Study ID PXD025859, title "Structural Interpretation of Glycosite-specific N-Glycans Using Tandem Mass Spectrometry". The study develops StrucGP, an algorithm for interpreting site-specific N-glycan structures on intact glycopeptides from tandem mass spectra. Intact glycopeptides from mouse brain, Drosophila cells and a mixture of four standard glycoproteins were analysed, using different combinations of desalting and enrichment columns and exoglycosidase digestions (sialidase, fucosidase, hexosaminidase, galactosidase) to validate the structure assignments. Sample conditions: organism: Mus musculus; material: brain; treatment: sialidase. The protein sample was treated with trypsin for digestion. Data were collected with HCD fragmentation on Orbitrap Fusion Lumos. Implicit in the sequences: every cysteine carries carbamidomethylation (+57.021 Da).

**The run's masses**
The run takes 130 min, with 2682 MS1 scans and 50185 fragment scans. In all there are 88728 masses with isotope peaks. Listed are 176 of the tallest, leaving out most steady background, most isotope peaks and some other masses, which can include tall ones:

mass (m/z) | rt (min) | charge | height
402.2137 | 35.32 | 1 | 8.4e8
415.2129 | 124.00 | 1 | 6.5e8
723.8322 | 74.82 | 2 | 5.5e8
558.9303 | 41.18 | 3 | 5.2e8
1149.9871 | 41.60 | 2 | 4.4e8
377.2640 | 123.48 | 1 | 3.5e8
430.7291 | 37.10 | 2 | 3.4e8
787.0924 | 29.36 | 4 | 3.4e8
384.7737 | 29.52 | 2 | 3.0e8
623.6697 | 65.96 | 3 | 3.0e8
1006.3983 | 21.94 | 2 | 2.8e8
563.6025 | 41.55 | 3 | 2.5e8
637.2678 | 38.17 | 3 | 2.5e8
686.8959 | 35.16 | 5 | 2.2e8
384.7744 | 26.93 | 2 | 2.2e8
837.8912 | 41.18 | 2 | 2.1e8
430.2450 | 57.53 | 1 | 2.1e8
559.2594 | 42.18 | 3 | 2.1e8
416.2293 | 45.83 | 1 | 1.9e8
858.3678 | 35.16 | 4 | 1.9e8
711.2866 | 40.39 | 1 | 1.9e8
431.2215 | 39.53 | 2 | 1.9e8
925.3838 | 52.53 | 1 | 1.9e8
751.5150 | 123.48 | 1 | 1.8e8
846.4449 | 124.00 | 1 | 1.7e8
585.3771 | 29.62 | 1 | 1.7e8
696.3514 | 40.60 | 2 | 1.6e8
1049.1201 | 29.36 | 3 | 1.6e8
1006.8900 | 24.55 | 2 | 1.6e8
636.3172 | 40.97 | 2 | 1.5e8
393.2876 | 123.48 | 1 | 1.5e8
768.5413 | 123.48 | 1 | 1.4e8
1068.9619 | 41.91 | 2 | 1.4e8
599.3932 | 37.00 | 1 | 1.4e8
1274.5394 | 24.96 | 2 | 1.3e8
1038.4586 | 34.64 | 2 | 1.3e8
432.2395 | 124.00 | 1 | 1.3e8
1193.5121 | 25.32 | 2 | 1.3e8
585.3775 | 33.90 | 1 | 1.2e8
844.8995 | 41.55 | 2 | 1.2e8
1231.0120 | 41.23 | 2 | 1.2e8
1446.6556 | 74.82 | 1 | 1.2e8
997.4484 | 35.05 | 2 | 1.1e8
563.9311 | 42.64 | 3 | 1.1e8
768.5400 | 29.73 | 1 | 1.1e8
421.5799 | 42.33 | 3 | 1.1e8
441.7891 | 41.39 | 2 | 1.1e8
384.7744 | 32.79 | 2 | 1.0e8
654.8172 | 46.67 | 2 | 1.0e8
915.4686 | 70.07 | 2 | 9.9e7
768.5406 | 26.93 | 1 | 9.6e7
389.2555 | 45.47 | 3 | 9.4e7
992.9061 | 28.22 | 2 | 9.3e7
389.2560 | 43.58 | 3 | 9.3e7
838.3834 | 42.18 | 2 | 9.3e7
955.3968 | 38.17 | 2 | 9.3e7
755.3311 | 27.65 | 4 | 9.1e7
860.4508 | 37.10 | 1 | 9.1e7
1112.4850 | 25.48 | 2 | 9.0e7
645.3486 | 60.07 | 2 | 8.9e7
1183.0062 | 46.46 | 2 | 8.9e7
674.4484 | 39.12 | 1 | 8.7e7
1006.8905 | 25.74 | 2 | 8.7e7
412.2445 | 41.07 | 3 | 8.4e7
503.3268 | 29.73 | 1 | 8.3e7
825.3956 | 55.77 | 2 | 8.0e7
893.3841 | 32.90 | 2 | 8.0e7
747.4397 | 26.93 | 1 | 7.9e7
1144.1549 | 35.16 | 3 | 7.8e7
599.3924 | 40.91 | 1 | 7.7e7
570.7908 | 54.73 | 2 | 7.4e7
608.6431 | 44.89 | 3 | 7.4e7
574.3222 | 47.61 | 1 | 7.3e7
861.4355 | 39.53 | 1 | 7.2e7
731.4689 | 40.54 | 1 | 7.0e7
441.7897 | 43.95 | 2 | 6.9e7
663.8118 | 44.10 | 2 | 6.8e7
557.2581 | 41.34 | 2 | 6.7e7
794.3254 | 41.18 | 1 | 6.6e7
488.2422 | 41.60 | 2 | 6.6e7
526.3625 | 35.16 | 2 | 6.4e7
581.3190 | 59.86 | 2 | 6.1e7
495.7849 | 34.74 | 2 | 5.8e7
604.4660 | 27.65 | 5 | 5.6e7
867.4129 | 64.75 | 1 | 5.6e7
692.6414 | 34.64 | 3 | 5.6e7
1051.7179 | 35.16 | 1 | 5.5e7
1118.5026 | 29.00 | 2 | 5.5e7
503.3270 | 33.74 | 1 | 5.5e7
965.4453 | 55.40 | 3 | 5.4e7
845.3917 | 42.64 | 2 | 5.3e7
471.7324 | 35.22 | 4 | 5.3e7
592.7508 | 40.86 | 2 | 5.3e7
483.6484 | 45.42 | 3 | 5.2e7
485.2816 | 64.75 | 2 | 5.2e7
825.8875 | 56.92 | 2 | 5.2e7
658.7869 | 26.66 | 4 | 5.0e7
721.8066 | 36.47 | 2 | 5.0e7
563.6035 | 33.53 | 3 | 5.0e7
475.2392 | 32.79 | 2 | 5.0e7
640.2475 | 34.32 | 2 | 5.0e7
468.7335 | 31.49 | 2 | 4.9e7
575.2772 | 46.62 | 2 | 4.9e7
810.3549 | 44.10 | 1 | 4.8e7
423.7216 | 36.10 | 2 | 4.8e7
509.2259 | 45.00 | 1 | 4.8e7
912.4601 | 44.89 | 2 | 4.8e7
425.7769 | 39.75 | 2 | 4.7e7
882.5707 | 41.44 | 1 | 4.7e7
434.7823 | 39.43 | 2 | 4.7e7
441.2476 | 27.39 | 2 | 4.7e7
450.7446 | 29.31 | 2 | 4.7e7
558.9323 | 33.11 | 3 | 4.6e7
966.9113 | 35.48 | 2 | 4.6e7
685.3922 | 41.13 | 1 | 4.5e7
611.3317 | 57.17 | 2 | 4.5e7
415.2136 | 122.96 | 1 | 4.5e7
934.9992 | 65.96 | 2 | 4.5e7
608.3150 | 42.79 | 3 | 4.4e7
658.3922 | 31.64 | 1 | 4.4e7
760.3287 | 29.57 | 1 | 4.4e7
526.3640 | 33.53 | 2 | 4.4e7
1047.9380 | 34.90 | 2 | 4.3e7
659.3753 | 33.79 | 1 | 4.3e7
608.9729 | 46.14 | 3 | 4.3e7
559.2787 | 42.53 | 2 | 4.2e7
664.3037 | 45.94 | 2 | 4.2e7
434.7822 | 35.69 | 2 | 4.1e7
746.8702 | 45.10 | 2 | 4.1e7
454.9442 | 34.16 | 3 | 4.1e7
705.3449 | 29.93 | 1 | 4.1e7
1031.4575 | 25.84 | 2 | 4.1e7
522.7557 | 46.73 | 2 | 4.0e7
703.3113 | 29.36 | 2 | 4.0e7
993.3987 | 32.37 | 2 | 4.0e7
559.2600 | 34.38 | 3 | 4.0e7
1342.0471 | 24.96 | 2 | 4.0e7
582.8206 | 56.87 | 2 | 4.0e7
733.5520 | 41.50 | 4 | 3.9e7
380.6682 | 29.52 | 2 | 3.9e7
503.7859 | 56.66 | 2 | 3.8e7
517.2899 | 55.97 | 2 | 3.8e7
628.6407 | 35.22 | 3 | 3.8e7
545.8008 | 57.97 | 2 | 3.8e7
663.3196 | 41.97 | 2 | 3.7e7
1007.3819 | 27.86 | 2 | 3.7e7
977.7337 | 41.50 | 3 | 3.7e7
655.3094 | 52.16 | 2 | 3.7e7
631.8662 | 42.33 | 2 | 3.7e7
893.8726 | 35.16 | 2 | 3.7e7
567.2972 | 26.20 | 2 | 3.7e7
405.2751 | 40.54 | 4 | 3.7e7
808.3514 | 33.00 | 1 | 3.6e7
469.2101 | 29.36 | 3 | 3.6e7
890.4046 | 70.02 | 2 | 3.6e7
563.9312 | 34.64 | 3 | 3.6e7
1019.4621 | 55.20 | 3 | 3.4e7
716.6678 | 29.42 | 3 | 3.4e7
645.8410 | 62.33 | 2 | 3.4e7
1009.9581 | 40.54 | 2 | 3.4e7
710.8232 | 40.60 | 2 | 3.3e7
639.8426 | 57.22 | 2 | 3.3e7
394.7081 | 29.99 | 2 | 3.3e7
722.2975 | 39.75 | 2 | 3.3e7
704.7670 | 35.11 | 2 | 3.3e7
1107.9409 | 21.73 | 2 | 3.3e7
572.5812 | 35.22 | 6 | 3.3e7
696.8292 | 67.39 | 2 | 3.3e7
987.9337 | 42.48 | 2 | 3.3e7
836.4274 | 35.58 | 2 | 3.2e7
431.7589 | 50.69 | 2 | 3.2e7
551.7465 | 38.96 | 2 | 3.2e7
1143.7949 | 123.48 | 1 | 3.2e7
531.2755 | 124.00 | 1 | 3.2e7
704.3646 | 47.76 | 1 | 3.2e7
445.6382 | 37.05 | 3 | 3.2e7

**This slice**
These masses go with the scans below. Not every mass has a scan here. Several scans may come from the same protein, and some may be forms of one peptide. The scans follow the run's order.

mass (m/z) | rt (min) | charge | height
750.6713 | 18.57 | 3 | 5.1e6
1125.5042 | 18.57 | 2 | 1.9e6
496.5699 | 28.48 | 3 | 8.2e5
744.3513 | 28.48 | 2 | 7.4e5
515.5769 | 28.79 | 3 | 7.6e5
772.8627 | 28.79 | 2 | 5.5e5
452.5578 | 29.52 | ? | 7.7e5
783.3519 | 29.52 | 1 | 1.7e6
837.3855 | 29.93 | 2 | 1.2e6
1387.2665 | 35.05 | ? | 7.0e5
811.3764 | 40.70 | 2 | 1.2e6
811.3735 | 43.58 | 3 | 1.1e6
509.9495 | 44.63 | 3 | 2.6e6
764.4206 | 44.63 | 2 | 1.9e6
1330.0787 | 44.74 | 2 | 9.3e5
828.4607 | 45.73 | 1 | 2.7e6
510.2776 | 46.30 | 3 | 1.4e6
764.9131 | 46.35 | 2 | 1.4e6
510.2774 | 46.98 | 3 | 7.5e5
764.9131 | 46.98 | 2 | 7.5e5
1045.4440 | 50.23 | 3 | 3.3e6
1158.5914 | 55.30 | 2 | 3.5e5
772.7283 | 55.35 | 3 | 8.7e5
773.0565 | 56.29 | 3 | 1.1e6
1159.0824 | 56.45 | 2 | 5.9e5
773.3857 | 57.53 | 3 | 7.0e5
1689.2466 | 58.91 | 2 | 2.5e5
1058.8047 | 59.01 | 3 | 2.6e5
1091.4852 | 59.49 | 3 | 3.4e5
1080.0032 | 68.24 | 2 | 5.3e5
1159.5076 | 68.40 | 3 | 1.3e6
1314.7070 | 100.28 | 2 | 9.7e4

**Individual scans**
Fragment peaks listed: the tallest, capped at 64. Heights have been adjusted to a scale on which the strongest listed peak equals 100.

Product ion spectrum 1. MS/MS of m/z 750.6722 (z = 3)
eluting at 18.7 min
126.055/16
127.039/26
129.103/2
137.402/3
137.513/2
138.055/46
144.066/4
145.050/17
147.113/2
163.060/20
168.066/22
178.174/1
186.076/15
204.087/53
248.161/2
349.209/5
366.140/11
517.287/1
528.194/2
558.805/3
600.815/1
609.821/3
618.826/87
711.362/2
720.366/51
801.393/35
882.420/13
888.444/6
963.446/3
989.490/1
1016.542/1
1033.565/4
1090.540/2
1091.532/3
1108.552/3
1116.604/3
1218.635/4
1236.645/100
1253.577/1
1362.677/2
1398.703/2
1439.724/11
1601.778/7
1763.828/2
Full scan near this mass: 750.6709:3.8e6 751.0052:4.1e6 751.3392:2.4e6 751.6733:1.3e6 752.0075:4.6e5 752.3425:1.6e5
Plausible peptides:
#1 IRN(HexNAc2Hex5)VSDTTK (high)
Annotated peaks: 129.103 [y1-H2O], 138.055 [HexNAc fragment oxonium], 144.066 [HexNAc fragment oxonium], 147.113 [y1], 168.066 [HexNAc-2H2O oxonium], 186.076 [HexNAc-H2O oxonium], 204.087 [HexNAc oxonium], 248.161 [y2], 349.209 [y3], 366.140 [HexHexNAc oxonium], 517.287 [Y0(2+)], 528.194 [Hex2HexNAc oxonium], 618.826 [Y1(2+)], 720.366 [Y2(2+)], 801.393 [Y3(2+)], 882.420 [Y4(2+)], 963.446 [Y5(2+)], 1033.565 [Y0], 1236.645 [Y1], 1439.724 [Y2], 1601.778 [Y3], 1763.828 [Y4]

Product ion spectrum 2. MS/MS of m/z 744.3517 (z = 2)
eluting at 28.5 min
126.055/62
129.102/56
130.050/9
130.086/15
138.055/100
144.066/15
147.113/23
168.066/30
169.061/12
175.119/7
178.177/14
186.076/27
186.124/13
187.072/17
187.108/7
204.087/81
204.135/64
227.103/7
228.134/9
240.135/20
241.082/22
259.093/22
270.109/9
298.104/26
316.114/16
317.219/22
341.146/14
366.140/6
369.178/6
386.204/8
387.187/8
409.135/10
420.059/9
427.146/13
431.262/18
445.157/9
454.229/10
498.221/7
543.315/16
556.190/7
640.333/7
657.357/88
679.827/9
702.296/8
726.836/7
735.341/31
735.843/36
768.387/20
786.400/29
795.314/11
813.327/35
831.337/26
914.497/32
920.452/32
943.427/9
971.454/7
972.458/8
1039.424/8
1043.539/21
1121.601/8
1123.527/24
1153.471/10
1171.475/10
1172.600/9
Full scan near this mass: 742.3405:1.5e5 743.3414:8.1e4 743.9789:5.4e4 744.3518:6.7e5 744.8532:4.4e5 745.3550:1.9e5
Plausible peptides:
#1 EGEEEKEPENLGK (very high)
Annotated peaks: 129.102 [y1-H2O], 130.086 [y1-NH3], 147.113 [y1], 169.061 [b2-H2O], 186.124 [y2-H2O], 187.072 [b2], 187.108 [y2-NH3], 204.135 [y2], 227.103 [int. EP], 228.134 [int. NL], 241.082 [int. EE-H2O], 259.093 [int. EE], 298.104 [b3-H2O], 316.114 [b3], 317.219 [y3], 341.146 [int. PEN], 369.178 [int. EEK-H2O], 387.187 [int. EEK], 427.146 [b4-H2O], 431.262 [y4], 445.157 [b4], 454.229 [int. PENL], 556.190 [b5-H2O], 640.333 [y6-NH3], 657.357 [y6], 679.827 [y12(2+)], 702.296 [b6], 735.341 [precursor-H2O(2+)], 735.843 [precursor-H2O(2+) isotope], 768.387 [y7-H2O], 786.400 [y7], 813.327 [b7-H2O], 831.337 [b7], 914.497 [y8], 1039.424 [b9-H2O], 1043.539 [y9], 1153.471 [b10-H2O], 1171.475 [b10]

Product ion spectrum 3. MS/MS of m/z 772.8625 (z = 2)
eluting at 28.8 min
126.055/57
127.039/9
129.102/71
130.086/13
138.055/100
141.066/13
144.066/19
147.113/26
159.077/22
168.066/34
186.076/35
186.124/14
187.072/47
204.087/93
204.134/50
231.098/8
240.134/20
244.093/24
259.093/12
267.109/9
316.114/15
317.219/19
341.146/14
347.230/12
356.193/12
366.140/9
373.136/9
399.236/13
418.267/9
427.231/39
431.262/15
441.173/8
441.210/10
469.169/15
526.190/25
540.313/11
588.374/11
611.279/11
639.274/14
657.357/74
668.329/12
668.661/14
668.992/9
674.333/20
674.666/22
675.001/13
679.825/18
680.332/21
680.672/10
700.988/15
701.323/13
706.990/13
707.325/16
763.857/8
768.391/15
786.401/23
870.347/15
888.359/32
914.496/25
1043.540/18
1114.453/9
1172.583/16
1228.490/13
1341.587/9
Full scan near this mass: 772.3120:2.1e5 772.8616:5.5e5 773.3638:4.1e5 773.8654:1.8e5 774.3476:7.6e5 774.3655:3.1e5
Compared with scan 2, this peptide measures about 57.02 Da heavier. The peaks in common include that scan's y2, y3, y4, y6, y7, y8, y9 and y12(2+). Shifted by that mass: scan 2's b2 to 244.093 (b3 here), b3 to 373.136 (b4 here), b7 to 888.359 (b8 here), b10 to 1228.490 (b11 here).
Plausible peptides:
#1 GEGEEEKEPENLGK (very high)
Annotated peaks: 129.102 [y1-H2O], 130.086 [y1-NH3], 147.113 [y1], 159.077 [a2], 186.124 [y2-H2O], 187.072 [b2], 204.134 [y2], 244.093 [b3], 316.114 [int. EGE], 317.219 [y3], 341.146 [int. PEN], 373.136 [b4], 431.262 [y4], 657.357 [y6], 679.825 [y12(2+)], 680.332 [y12(2+) isotope], 763.857 [precursor-H2O(2+)], 768.391 [y7-H2O], 786.401 [y7], 870.347 [b8-H2O], 888.359 [b8], 914.496 [y8], 1043.540 [y9], 1114.453 [b10], 1172.583 [y10], 1228.490 [b11], 1341.587 [b12]

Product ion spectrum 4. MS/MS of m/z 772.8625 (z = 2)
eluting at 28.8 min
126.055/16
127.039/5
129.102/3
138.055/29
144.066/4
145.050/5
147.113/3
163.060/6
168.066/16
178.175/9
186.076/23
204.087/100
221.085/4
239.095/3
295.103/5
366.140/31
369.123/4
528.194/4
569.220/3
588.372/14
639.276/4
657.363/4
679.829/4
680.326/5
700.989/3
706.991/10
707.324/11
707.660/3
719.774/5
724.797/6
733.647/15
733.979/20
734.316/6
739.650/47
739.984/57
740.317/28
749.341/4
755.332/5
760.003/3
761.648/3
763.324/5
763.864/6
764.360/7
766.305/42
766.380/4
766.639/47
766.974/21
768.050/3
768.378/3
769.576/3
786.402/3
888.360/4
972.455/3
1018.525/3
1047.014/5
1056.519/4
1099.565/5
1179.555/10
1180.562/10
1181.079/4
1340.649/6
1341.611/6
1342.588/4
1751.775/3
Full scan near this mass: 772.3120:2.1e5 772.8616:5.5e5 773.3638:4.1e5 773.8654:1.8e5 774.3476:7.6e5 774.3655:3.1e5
Plausible peptides:
#1 GEGEEEKEPENLGK (very low)
Annotated peaks: 129.102 [y1-H2O], 147.113 [y1], 657.363 [y6], 679.829 [y12(2+)], 680.326 [y12(2+) isotope], 786.402 [y7], 888.360 [b8], 1340.649 [y12-H2O], 1341.611 [y12-NH3]

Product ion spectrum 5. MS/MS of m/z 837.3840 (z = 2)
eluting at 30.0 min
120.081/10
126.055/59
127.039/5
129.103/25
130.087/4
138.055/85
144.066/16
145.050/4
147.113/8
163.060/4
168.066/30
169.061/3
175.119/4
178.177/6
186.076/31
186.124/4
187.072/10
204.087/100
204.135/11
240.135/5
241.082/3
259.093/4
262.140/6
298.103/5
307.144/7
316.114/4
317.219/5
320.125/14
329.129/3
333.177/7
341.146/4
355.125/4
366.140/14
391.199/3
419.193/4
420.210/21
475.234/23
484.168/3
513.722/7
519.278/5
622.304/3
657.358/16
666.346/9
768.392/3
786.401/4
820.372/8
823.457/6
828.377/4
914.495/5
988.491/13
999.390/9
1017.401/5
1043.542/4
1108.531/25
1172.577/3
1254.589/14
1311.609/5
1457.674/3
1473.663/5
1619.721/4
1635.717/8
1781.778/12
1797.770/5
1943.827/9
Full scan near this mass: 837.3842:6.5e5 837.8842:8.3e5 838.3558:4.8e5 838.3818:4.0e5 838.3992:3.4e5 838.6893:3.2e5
Compared with scan 3, the neutral mass is about 129.04 Da heavier. The peaks in common include that scan's y1, y2, y3, y6, y7, y8, y9 and y10. Shifted by that mass: that scan's b2 to 316.114 (b3 here), b8 to 1017.401 (b9 here).
Plausible peptides:
#1 EGEGEEEKEPENLGK (high)
Annotated peaks: 129.103 [y1-H2O], 130.087 [y1-NH3], 147.113 [y1], 169.061 [b2-H2O], 186.124 [y2-H2O], 187.072 [b2], 204.135 [y2], 298.103 [b3-H2O], 316.114 [b3], 317.219 [y3], 355.125 [b4-H2O], 484.168 [b5-H2O], 657.358 [y6], 768.392 [y7-H2O], 786.401 [y7], 828.377 [precursor-H2O(2+)], 914.495 [y8], 999.390 [b9-H2O], 1017.401 [b9], 1043.542 [y9], 1172.577 [y10]

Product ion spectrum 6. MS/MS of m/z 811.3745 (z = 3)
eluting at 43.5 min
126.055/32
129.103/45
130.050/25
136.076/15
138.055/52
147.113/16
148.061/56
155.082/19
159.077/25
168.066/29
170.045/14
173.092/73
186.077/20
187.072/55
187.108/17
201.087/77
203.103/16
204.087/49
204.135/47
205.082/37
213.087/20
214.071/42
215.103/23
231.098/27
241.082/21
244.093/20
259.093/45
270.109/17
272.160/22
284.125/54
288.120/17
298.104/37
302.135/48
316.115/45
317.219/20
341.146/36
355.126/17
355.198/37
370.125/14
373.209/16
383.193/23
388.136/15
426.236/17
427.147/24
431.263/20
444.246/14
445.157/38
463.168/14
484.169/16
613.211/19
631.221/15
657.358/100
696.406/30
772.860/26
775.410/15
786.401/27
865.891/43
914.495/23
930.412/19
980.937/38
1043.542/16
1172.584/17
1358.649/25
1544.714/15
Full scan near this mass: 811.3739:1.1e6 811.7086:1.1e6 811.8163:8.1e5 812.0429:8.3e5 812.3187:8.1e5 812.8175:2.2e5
Compared with scan 5, this peptide measures about 758.35 Da heavier. Recurring here: scan 5's y1, y2, y3, y6, y7, y8, y9 and y10.
Plausible peptides:
#1 AETGLTEGEGEGEEEKEPENLGK (very high)
Annotated peaks: 129.103 [y1-H2O], 147.113 [y1], 173.092 [a2], 187.108 [y2-NH3], 201.087 [b2], 204.135 [y2], 244.093 [int. GEG], 270.109 [int. ETG-H2O], 272.160 [int. TGL], 284.125 [b3-H2O], 288.120 [int. ETG], 298.104 [int. EGE-H2O], 302.135 [b3], 316.115 [int. EGE], 317.219 [y3], 341.146 [b4-H2O], 355.198 [int. KEP], 370.125 [int. EEE-H2O], 373.209 [int. TGLT], 388.136 [int. EEE], 431.263 [y4], 445.157 [int. EGEE], 657.358 [y6], 772.860 [y14(2+)], 786.401 [y7], 865.891 [y16(2+)], 914.495 [y8], 930.412 [y17(2+)], 980.937 [y18(2+)], 1043.542 [y9], 1172.584 [y10], 1358.649 [y12], 1544.714 [y14]

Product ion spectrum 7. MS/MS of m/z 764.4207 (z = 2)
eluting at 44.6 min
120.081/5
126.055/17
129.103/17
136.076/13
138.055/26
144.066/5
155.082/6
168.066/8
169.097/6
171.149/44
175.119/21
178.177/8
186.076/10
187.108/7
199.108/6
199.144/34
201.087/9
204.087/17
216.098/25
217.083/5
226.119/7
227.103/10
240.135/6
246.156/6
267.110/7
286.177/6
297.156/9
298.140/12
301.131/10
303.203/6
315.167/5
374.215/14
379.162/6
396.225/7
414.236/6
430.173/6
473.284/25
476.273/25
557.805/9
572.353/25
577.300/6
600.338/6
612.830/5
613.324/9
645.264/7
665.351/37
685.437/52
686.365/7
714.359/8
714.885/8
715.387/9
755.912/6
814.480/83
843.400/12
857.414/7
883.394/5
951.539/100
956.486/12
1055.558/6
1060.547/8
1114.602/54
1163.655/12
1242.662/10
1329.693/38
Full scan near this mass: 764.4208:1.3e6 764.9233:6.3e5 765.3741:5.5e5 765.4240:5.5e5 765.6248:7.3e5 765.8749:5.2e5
Plausible peptides:
#1 VVSQYHELVVQAR (very high)
Annotated peaks: 136.076 [imm(Y)], 169.097 [int. VS-H2O], 171.149 [a2], 175.119 [y1], 187.108 [int. VS], 199.144 [b2], 216.098 [int. SQ], 246.156 [y2], 267.110 [int. HE], 286.177 [b3], 297.156 [int. VSQ-H2O], 301.131 [int. YH], 315.167 [int. VSQ], 374.215 [y3], 379.162 [int. SQY], 396.225 [b4-H2O], 414.236 [b4], 430.173 [int. YHE], 473.284 [y4], 476.273 [y8(2+)], 557.805 [y9(2+)], 572.353 [y5], 577.300 [b5], 612.830 [y10-H2O(2+)], 613.324 [y10-NH3(2+)], 665.351 [y11(2+)], 685.437 [y6], 686.365 [a6], 714.359 [b6], 714.885 [y12(2+)], 715.387 [y12(2+) isotope], 755.912 [precursor-NH3(2+)], 814.480 [y7], 843.400 [b7], 951.539 [y8], 956.486 [b8], 1055.558 [b9], 1114.602 [y9], 1242.662 [y10], 1329.693 [y11]

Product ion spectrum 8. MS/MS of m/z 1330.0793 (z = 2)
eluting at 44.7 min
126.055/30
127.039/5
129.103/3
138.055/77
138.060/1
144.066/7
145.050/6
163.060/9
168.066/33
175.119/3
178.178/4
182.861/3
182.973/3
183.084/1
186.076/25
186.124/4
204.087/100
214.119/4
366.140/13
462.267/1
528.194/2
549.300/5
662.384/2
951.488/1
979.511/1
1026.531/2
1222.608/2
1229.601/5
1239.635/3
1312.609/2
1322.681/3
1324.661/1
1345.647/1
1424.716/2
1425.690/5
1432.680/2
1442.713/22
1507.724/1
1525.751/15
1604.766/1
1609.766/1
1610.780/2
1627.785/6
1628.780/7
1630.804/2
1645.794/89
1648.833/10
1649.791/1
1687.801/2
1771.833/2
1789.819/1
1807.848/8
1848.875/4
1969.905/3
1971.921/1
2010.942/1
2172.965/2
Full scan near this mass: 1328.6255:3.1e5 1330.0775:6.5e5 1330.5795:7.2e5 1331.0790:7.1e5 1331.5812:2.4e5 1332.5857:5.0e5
Plausible peptides:
#1 NVSYNISSTVR plus an N-glycan of composition HexNAc3Hex5 (+1419.502 Da), site not determined (high)
Annotated peaks: 138.055 [HexNAc fragment oxonium], 144.066 [HexNAc fragment oxonium], 168.066 [HexNAc-2H2O oxonium], 175.119 [y1], 186.076 [HexNAc-H2O oxonium], 186.124 [a2], 204.087 [HexNAc oxonium], 214.119 [b2], 366.140 [HexHexNAc oxonium], 462.267 [y4], 528.194 [Hex2HexNAc oxonium], 549.300 [y5], 662.384 [y6], 1026.531 [y9], 1239.635 [Y0], 1442.713 [Y1], 1645.794 [Y2], 1807.848 [Y3], 1969.905 [Y4]

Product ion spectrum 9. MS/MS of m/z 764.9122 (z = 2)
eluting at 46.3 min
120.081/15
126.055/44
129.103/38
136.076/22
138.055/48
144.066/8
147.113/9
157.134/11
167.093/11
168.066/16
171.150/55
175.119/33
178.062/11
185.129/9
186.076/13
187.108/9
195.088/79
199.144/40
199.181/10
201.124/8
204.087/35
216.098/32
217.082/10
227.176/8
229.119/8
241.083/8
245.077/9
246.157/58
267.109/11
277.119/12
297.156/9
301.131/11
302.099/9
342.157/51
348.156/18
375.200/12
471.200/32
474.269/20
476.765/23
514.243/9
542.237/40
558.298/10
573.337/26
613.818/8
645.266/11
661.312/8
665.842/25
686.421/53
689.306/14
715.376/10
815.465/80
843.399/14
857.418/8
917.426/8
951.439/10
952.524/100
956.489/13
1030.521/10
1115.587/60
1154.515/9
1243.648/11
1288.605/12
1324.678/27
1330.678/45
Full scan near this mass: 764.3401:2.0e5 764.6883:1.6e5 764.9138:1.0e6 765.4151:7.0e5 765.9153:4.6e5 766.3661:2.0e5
Against scan 7, this peptide measures about 0.98 Da heavier. Shared peaks include scan 7's b2, b7, b8, y1 and y2. Shifted by that mass: scan 7's y3 to 375.200, y4 to 474.269, y5 to 573.337, y6 to 686.421, y7 to 815.465.
Plausible peptides:
#1 VVSQYHELVVQ(deam)AR (very high)
Annotated peaks: 136.076 [imm(Y)], 171.150 [a2], 175.119 [y1], 187.108 [int. VS], 199.144 [b2], 201.124 [int. VQ(deam)-CO], 216.098 [int. SQ], 229.119 [int. VQ(deam)], 246.157 [y2], 267.109 [int. HE], 301.131 [int. YH], 375.200 [y3], 474.269 [y4], 476.765 [y8(2+)], 558.298 [y9(2+)], 573.337 [y5], 613.818 [y10-NH3(2+)], 665.842 [y11(2+)], 686.421 [y6], 715.376 [y12(2+)], 815.465 [y7], 843.399 [b7], 952.524 [y8], 956.489 [b8], 1115.587 [y9], 1243.648 [y10], 1330.678 [y11]

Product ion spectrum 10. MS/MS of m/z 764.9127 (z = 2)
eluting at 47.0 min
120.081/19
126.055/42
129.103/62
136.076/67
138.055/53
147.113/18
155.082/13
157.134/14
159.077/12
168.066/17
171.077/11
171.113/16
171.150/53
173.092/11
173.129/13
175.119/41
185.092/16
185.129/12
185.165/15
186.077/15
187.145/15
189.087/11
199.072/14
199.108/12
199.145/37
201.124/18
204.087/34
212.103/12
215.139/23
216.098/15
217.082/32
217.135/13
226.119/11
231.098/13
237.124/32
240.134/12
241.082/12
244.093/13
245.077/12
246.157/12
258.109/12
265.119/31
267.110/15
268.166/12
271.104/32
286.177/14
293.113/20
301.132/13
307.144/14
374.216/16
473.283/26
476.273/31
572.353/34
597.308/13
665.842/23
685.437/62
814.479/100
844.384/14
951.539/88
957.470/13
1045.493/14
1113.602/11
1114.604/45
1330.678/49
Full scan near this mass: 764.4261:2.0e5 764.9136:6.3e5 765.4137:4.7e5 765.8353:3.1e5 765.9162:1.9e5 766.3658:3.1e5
The same precursor as scan 9. A modification may sit on another residue here, which would move the fragments between the two sites. The peaks in common include scan 9's b2, y1, y2, y11 and y11(2+).
Plausible peptides:
#1 VVSQ(deam)YHELVVQAR (very high)
Annotated peaks: 136.076 [imm(Y)], 171.150 [a2], 175.119 [y1], 189.087 [int. SQ(deam)-CO], 199.072 [int. SQ(deam)-H2O], 199.145 [b2], 217.082 [int. SQ(deam)], 246.157 [y2], 265.119 [int. Q(deam)Y-CO], 267.110 [int. HE], 268.166 [b3-H2O], 286.177 [b3], 293.113 [int. Q(deam)Y], 301.132 [int. YH], 374.216 [y3], 473.283 [y4], 476.273 [y8(2+)], 572.353 [y5], 665.842 [y11(2+)], 685.437 [y6], 814.479 [y7], 844.384 [b7], 951.539 [y8], 957.470 [b8], 1114.604 [y9], 1330.678 [y11]

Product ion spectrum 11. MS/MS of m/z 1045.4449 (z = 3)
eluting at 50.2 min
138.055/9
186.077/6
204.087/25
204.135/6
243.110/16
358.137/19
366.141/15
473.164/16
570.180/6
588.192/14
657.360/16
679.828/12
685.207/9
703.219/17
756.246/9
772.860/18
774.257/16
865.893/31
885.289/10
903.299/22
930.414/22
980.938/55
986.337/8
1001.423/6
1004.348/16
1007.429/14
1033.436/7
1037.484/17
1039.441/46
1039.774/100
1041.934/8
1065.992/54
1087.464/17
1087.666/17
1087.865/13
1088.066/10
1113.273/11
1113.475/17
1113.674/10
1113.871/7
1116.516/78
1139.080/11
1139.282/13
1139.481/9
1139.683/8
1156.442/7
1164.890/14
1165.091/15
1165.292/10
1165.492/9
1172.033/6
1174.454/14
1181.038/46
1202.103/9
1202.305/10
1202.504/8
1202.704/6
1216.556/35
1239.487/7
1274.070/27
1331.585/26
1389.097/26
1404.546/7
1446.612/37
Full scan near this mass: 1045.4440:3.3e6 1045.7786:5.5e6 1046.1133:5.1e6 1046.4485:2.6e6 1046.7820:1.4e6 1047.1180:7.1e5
Relative to scan 6, the neutral mass is about 702.21 Da heavier. Shared peaks include scan 6's y2, y6, y14(2+), y16(2+), y17(2+) and y18(2+). Shifted by that mass: scan 6's b2 to 903.299 (b9 here), b3 to 1004.348 (b10 here).
Plausible peptides:
#1 GGQDDDDAETGLTEGEGEGEEEKEPENLGK (very high)
Annotated peaks: 204.135 [y2], 243.110 [b3], 358.137 [b4], 473.164 [b5], 570.180 [b6-H2O], 588.192 [b6], 657.360 [y6], 679.828 [y12(2+)], 685.207 [b7-H2O], 703.219 [b7], 756.246 [b8-H2O], 772.860 [y14(2+)], 774.257 [b8], 865.893 [y16(2+)], 885.289 [b9-H2O], 903.299 [b9], 930.414 [y17(2+)], 980.938 [y18(2+)], 986.337 [b10-H2O], 1004.348 [b10], 1007.429 [y28(3+)], 1037.484 [y19(2+)], 1039.441 [precursor-H2O(3+)], 1039.774 [precursor-NH3(3+)], 1065.992 [y20(2+)], 1116.516 [y21(2+)], 1156.442 [b12-H2O], 1172.033 [y22-H2O(2+)], 1174.454 [b12], 1181.038 [y22(2+)], 1216.556 [y23(2+)], 1239.487 [b24(2+)], 1274.070 [y24(2+)], 1331.585 [y25(2+)], 1389.097 [y26(2+)], 1404.546 [b14], 1446.612 [y27(2+)]

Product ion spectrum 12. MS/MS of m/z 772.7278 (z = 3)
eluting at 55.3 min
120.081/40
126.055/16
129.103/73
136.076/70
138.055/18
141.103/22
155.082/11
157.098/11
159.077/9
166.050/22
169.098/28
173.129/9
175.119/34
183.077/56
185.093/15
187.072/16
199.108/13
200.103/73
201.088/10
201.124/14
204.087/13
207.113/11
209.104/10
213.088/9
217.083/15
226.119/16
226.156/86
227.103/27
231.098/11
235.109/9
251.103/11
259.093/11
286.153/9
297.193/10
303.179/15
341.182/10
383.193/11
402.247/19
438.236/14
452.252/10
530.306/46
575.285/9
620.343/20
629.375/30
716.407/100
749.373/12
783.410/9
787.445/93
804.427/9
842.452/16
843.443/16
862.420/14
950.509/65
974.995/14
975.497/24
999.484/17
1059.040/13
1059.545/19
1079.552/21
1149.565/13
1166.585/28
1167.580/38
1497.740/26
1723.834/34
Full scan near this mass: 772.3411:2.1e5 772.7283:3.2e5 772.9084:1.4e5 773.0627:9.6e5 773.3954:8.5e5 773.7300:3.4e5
Plausible peptides:
#1 AQPAPKPEPSFSEYASVQVQR (very high)
Annotated peaks: 120.081 [imm(F)], 136.076 [imm(Y)], 141.103 [int. PA-CO], 157.098 [int. PS-CO], 159.077 [int. AS], 169.098 [int. PA], 175.119 [y1], 183.077 [b2-NH3], 185.093 [int. PS], 199.108 [int. PE-CO], 200.103 [b2], 207.113 [int. SF-CO], 217.083 [int. SE], 226.119 [int. QP], 226.156 [int. PK], 227.103 [int. PE], 235.109 [int. SF], 286.153 [y2-NH3], 297.193 [int. APK], 303.179 [y2], 402.247 [y3], 452.252 [int. PKPE], 530.306 [y4], 575.285 [y10-NH3(2+)], 620.343 [int. PAPKPE], 629.375 [y5], 716.407 [y6], 749.373 [y13(2+)], 787.445 [y7], 862.420 [y15(2+)], 950.509 [y8], 974.995 [y17(2+)], 975.497 [y17(2+) isotope], 1059.040 [y19(2+)], 1059.545 [y19(2+) isotope], 1079.552 [y9], 1149.565 [y10-NH3], 1166.585 [y10], 1167.580 [y10 isotope], 1497.740 [y13], 1723.834 [y15]

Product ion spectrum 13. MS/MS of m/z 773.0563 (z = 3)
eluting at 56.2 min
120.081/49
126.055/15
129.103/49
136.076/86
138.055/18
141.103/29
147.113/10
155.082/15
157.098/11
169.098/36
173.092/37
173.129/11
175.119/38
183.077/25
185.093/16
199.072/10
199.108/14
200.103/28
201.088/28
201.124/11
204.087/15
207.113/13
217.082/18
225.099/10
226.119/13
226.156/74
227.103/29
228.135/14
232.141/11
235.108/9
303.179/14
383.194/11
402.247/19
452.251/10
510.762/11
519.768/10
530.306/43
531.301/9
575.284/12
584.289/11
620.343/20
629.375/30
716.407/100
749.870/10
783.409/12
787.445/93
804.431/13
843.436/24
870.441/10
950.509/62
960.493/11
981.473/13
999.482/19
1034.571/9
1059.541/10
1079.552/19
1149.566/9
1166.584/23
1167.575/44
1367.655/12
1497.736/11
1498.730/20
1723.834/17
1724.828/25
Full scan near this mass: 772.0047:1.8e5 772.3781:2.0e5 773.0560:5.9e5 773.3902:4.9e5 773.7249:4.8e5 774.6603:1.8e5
Plausible peptides: none found

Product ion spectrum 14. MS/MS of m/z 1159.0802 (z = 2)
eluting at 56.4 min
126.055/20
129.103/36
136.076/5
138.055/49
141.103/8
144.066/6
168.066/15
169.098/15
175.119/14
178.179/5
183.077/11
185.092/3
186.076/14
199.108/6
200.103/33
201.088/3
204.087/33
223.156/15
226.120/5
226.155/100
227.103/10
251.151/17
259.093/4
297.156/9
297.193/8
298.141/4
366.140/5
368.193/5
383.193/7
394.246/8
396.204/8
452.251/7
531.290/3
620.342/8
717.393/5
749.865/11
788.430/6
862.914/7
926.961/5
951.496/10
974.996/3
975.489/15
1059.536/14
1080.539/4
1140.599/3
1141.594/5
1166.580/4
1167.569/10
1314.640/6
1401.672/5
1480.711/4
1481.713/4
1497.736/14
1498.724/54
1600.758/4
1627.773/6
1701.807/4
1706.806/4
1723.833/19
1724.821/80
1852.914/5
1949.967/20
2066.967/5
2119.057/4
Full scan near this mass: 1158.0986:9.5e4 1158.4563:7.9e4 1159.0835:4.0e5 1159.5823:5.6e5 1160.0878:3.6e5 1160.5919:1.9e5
Relative to scan 12, the neutral mass is about 0.98 Da heavier. The peaks in common include scan 12's b2 and y1. Shifted by that mass: scan 12's y4 to 531.290, y6 to 717.393, y7 to 788.430, y8 to 951.496, y9 to 1080.539.
Plausible peptides:
#1 AQPAPKPEPSFSEYASVQVQ(deam)R (low)
#2 AQPAPKPEPSFSEYASVQ(deam)VQR (very low)
These differ only in where the modification sits.
Annotated peaks for the leading candidate: 136.076 [imm(Y)], 141.103 [int. PA-CO], 169.098 [int. PA], 175.119 [y1], 183.077 [b2-NH3], 185.092 [int. PS], 199.108 [int. PE-CO], 200.103 [b2], 226.120 [int. QP], 226.155 [int. PK], 227.103 [int. PE], 297.156 [b3], 297.193 [int. APK], 368.193 [b4], 394.246 [int. PAPK], 452.251 [int. PKPE], 531.290 [y4], 620.342 [int. PAPKPE], 717.393 [y6], 749.865 [y13(2+)], 788.430 [y7], 862.914 [y15(2+)], 926.961 [y16(2+)], 951.496 [y8], 975.489 [y17(2+)], 1059.536 [y19(2+)], 1080.539 [y9], 1167.569 [y10], 1314.640 [y11], 1401.672 [y12], 1480.711 [y13-H2O], 1481.713 [y13-H2O isotope], 1498.724 [y13], 1600.758 [b15], 1627.773 [y14], 1706.806 [y15-H2O], 1724.821 [y15], 1852.914 [y16], 1949.967 [y17]

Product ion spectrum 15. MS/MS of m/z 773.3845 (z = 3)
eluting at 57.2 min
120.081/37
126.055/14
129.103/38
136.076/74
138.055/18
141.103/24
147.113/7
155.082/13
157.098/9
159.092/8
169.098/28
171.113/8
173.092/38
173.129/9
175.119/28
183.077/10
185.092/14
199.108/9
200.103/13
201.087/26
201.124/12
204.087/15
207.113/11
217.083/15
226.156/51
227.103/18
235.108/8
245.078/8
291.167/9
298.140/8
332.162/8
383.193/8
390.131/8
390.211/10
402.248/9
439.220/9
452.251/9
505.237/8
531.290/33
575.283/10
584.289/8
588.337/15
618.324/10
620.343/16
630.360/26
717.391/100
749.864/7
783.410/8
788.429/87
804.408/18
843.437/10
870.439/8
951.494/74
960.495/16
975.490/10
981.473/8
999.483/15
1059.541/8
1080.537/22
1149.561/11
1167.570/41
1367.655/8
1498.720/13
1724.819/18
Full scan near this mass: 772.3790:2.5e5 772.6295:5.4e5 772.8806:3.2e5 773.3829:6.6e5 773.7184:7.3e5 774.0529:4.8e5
Plausible peptides:
#1 AQ(deam)PAPKPEPSFSEYASVQ(deam)VQR (high)
#2 AQ(deam)PAPKPEPSFSEYASVQVQ(deam)R (very low)
These differ only in where the modification sits.
Annotated peaks for the leading candidate: 120.081 [imm(F)], 136.076 [imm(Y)], 141.103 [int. PA-CO], 157.098 [int. PS-CO], 169.098 [int. PA], 173.092 [a2], 175.119 [y1], 183.077 [b2-H2O], 185.092 [int. PS], 199.108 [int. Q(deam)P-CO], 201.087 [b2], 207.113 [int. SF-CO], 217.083 [int. SE], 226.156 [int. PK], 227.103 [int. Q(deam)P], 235.108 [int. SF], 298.140 [b3], 332.162 [int. PSF], 402.248 [y3], 452.251 [int. PKPE], 531.290 [y4], 575.283 [y10-H2O(2+)], 584.289 [y10(2+)], 620.343 [int. PAPKPE], 630.360 [y5], 717.391 [y6], 749.864 [y13(2+)], 788.429 [y7], 951.494 [y8], 975.490 [y17(2+)], 999.483 [b19-H2O(2+)], 1059.541 [y19(2+)], 1080.537 [y9], 1149.561 [y10-H2O], 1167.570 [y10], 1367.655 [b13], 1498.720 [y13], 1724.819 [y15]

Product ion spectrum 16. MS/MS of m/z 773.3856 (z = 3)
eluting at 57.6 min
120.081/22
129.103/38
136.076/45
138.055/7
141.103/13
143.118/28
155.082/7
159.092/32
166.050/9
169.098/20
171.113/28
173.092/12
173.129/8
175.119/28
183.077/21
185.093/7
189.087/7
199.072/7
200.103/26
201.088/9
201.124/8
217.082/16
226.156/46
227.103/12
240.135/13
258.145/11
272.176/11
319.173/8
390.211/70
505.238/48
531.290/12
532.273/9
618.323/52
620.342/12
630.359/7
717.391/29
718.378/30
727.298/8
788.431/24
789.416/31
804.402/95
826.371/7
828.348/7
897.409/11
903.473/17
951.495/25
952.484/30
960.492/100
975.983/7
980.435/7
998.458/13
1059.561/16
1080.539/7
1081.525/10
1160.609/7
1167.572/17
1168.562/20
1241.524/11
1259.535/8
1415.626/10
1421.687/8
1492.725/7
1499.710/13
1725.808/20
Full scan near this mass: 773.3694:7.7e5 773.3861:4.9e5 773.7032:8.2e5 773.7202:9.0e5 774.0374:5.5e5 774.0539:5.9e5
Plausible peptides: unknown

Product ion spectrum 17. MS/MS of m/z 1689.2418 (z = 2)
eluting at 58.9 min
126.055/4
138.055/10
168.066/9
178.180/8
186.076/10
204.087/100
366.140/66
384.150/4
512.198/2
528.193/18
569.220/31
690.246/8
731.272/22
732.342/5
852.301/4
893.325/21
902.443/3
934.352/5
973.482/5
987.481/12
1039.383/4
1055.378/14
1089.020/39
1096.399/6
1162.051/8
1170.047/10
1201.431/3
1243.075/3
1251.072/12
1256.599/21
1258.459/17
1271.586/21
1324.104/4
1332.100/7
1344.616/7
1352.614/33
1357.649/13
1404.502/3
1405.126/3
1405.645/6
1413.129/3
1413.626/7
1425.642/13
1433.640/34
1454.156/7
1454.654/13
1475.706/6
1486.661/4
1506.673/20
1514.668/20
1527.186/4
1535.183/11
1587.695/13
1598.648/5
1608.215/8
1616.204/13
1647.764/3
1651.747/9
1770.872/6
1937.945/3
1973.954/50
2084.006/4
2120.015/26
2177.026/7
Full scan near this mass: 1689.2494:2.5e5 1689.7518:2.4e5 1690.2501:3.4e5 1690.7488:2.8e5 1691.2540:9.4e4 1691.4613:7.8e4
Plausible peptides:
#1 ISN(HexNAc4Hex4Fuc1)VTPADAGIYYCVK (high)
Annotated peaks: 138.055 [HexNAc fragment oxonium], 168.066 [HexNAc-2H2O oxonium], 186.076 [HexNAc-H2O oxonium], 204.087 [HexNAc oxonium], 366.140 [HexHexNAc oxonium], 512.198 [HexHexNAcFuc oxonium], 528.193 [Hex2HexNAc oxonium], 732.342 [y5], 902.443 [y7], 973.482 [y8], 987.481 [Y1(2+)], 1089.020 [Y2(2+)], 1162.051 [Y2+Fuc(2+)], 1170.047 [Y3(2+)], 1251.072 [Y4(2+)], 1256.599 [y11], 1332.100 [Y5(2+)], 1357.649 [y12], 1770.872 [Y0], 1973.954 [Y1], 2120.015 [Y1+Fuc], 2177.026 [Y2]

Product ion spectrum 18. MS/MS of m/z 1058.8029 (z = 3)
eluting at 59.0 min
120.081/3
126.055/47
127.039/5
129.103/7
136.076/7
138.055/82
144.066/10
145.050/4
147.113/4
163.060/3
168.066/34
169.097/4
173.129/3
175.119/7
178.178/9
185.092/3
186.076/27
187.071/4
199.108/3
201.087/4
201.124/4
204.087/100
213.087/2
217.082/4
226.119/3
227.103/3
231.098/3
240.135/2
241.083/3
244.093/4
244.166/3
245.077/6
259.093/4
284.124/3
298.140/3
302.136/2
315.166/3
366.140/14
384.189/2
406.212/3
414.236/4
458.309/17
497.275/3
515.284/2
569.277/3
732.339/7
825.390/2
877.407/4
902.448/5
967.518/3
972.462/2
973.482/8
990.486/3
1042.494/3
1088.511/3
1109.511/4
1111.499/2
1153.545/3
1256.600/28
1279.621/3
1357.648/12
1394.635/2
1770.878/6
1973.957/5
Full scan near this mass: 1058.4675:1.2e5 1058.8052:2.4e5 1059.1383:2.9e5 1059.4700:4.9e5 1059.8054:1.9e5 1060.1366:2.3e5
Plausible peptides:
#1 ISN(HexNAc3Hex4Fuc1)VTPADAGIYYCVK (high)
Annotated peaks: 129.103 [y1-H2O], 136.076 [imm(Y)], 138.055 [HexNAc fragment oxonium], 144.066 [HexNAc fragment oxonium], 147.113 [y1], 168.066 [HexNAc-2H2O oxonium], 169.097 [int. PA], 173.129 [a2], 186.076 [HexNAc-H2O oxonium], 187.071 [int. AD], 199.108 [int. TP], 201.124 [b2], 204.087 [HexNAc oxonium], 244.093 [int. DAG], 284.124 [int. PAD], 298.140 [b3-NH3], 315.166 [b3], 366.140 [HexHexNAc oxonium], 406.212 [y3], 414.236 [b4], 497.275 [b5-H2O], 515.284 [b5], 569.277 [y4], 732.339 [y5], 902.448 [y7], 973.482 [y8], 1088.511 [y9], 1256.600 [y11], 1357.648 [y12], 1770.878 [Y0], 1973.957 [Y1]

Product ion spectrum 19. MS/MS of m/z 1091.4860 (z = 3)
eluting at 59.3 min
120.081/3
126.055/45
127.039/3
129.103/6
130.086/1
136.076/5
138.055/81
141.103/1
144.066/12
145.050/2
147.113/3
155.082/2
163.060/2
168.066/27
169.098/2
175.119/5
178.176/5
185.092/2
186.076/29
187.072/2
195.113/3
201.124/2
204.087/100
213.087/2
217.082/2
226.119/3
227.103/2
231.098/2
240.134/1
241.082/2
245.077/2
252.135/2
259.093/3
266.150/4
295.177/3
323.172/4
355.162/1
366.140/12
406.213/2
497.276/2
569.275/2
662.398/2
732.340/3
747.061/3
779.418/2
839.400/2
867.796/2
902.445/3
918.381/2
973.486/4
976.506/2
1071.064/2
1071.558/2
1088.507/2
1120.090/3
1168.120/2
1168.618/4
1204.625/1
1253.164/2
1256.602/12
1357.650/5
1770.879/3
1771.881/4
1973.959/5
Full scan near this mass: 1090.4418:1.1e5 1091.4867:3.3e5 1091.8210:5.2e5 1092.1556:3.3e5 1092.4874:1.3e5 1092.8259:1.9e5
Plausible peptides:
#1 ISN(HexNAc5Hex3)VTPADAGIYYCVK (high)
Annotated peaks: 129.103 [y1-H2O], 130.086 [y1-NH3], 136.076 [imm(Y)], 138.055 [HexNAc fragment oxonium], 141.103 [int. PA-CO], 144.066 [HexNAc fragment oxonium], 147.113 [y1], 168.066 [HexNAc-2H2O oxonium], 169.098 [int. PA], 186.076 [HexNAc-H2O oxonium], 187.072 [int. AD], 201.124 [b2], 204.087 [HexNAc oxonium], 355.162 [int. PADA], 366.140 [HexHexNAc oxonium], 406.213 [y3], 497.276 [b5-H2O], 569.275 [y4], 732.340 [y5], 902.445 [y7], 973.486 [y8], 1088.507 [y9], 1256.602 [y11], 1357.650 [y12], 1770.879 [Y0], 1771.881 [Y0 isotope], 1973.959 [Y1]

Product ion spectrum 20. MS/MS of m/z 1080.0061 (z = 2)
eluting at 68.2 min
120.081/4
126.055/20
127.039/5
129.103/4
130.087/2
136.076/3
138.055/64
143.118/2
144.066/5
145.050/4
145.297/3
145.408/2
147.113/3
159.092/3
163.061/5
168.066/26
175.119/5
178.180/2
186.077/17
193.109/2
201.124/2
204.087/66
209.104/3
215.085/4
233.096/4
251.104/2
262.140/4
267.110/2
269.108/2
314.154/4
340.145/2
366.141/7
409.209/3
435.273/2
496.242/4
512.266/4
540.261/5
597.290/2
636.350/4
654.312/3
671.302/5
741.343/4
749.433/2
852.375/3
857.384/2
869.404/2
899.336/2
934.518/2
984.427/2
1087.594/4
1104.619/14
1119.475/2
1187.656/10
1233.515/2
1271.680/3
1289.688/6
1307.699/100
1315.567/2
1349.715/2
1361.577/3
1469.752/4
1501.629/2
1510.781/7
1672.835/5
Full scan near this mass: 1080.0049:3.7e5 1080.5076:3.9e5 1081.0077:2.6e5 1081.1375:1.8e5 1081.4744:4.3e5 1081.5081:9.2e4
Plausible peptides:
#1 GIANLSNFIR with an N-glycan of about 1054 Da, composition not settled (high)
Annotated peaks: 120.081 [imm(F)], 138.055 [HexNAc fragment oxonium], 143.118 [a2], 144.066 [HexNAc fragment oxonium], 168.066 [HexNAc-2H2O oxonium], 175.119 [y1], 186.077 [HexNAc-H2O oxonium], 201.124 [int. LS], 204.087 [HexNAc oxonium], 366.141 [HexHexNAc oxonium], 435.273 [y3], 636.350 [y5], 749.433 [y6], 934.518 [y8], 1104.619 [Y0], 1307.699 [Y1], 1510.781 [Y2], 1672.835 [Y3]

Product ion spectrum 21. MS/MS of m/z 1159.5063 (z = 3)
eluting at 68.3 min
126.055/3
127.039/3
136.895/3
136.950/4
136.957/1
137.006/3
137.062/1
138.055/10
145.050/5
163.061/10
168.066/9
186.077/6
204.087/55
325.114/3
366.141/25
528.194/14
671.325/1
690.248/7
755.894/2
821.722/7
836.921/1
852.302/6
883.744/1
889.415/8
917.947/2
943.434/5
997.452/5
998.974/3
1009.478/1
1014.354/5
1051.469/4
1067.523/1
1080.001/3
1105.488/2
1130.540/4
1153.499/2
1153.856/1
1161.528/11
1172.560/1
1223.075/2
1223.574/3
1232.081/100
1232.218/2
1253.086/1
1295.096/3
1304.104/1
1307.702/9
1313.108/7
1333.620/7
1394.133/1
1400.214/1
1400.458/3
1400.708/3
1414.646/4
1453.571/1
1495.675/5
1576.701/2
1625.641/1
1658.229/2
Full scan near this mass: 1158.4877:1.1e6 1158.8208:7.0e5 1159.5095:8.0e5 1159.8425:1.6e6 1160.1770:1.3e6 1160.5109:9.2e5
Plausible peptides: not identified

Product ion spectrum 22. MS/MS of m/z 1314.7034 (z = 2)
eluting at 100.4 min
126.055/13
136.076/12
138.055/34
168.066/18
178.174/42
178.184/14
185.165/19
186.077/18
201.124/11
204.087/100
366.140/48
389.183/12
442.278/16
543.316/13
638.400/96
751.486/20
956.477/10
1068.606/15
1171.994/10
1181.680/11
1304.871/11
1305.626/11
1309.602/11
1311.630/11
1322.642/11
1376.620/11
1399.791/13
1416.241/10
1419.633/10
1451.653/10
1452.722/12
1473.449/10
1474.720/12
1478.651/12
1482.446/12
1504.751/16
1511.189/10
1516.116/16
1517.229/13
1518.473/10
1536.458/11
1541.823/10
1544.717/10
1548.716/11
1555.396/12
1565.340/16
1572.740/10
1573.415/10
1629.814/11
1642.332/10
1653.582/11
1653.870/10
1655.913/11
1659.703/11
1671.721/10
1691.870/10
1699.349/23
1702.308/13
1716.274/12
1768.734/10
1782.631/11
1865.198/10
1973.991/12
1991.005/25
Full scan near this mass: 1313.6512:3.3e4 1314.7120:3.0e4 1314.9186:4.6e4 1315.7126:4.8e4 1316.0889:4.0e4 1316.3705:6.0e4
Plausible peptides:
#1 SVSVAAGDSTVLN(deam)CTLTSLLPVGPIR (low)
Annotated peaks: 442.278 [y4], 638.400 [y6], 751.486 [y7], 956.477 [b11-H2O], 1973.991 [b20-NH3], 1991.005 [b20]

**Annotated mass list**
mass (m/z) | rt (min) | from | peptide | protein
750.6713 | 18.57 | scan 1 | IRN(HexNAc2Hex5)VSDTTK | Sirpa
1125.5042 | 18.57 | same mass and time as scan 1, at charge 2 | IRN(HexNAc2Hex5)VSDTTK | Sirpa
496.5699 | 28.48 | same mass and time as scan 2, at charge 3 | EGEEEKEPENLGK | Syt2
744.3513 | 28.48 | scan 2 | EGEEEKEPENLGK | Syt2
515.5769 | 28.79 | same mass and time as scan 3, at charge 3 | GEGEEEKEPENLGK | Syt2
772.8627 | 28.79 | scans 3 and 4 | GEGEEEKEPENLGK | Syt2
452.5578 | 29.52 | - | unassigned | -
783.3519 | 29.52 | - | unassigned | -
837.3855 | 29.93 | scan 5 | EGEGEEEKEPENLGK | Syt2
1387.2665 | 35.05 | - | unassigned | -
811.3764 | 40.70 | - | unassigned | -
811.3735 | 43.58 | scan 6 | AETGLTEGEGEGEEEKEPENLGK | Syt2
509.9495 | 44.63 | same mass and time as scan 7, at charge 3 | VVSQYHELVVQAR | Immt
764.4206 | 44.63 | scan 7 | VVSQYHELVVQAR | Immt
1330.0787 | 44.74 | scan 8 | NVSYNISSTVR with an N-glycan of composition HexNAc3Hex5 (+1419.502 Da); the site is not settled | Sirpa
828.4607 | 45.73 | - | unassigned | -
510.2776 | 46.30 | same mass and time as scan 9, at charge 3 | VVSQYHELVVQ(deam)AR | Immt
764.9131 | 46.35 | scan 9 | VVSQYHELVVQ(deam)AR | Immt
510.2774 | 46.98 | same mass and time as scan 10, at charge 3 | VVSQ(deam)YHELVVQAR | Immt
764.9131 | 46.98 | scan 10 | VVSQ(deam)YHELVVQAR | Immt
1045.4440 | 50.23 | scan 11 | GGQDDDDAETGLTEGEGEGEEEKEPENLGK | Syt2
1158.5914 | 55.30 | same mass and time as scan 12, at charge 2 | AQPAPKPEPSFSEYASVQVQR | Sirpa
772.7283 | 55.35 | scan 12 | AQPAPKPEPSFSEYASVQVQR | Sirpa
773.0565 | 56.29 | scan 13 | unassigned | -
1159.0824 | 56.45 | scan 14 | AQPAPKPEPSFSEYASVQVQ(deam)R (site uncertain) | Sirpa
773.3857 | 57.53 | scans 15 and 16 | AQ(deam)PAPKPEPSFSEYASVQ(deam)VQR (site uncertain) | Sirpa
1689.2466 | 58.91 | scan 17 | ISN(HexNAc4Hex4Fuc1)VTPADAGIYYCVK | Sirpa
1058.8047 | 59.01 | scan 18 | ISN(HexNAc3Hex4Fuc1)VTPADAGIYYCVK | Sirpa
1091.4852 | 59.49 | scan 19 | ISN(HexNAc5Hex3)VTPADAGIYYCVK | Sirpa
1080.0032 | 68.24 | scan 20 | GIANLSNFIR, glycosylated (about 1054 Da of glycan, composition uncertain) | Sirpa
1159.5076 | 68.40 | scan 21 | unassigned | -
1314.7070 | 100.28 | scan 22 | SVSVAAGDSTVLN(deam)CTLTSLLPVGPIR (uncertain) | Sirpa, if the peptide is right

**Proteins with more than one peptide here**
- Scans 1, 8, 12, 14, 15, 17, 18, 19 and 20: 5 peptides of Tyrosine-protein phosphatase non-receptor type substrate 1 (Sirpa, P97797). These scans cover residues 90-98, 108-123, 205-215, 243-252 and 492-512 of its 513 residues. Scan 22 may belong here too.
- Scans 2, 3, 5, 6 and 11: 5 peptides of Synaptotagmin-2 (Syt2, P46097). These scans cover residues 116-145 of its 422 residues. Scan 4 may belong here too.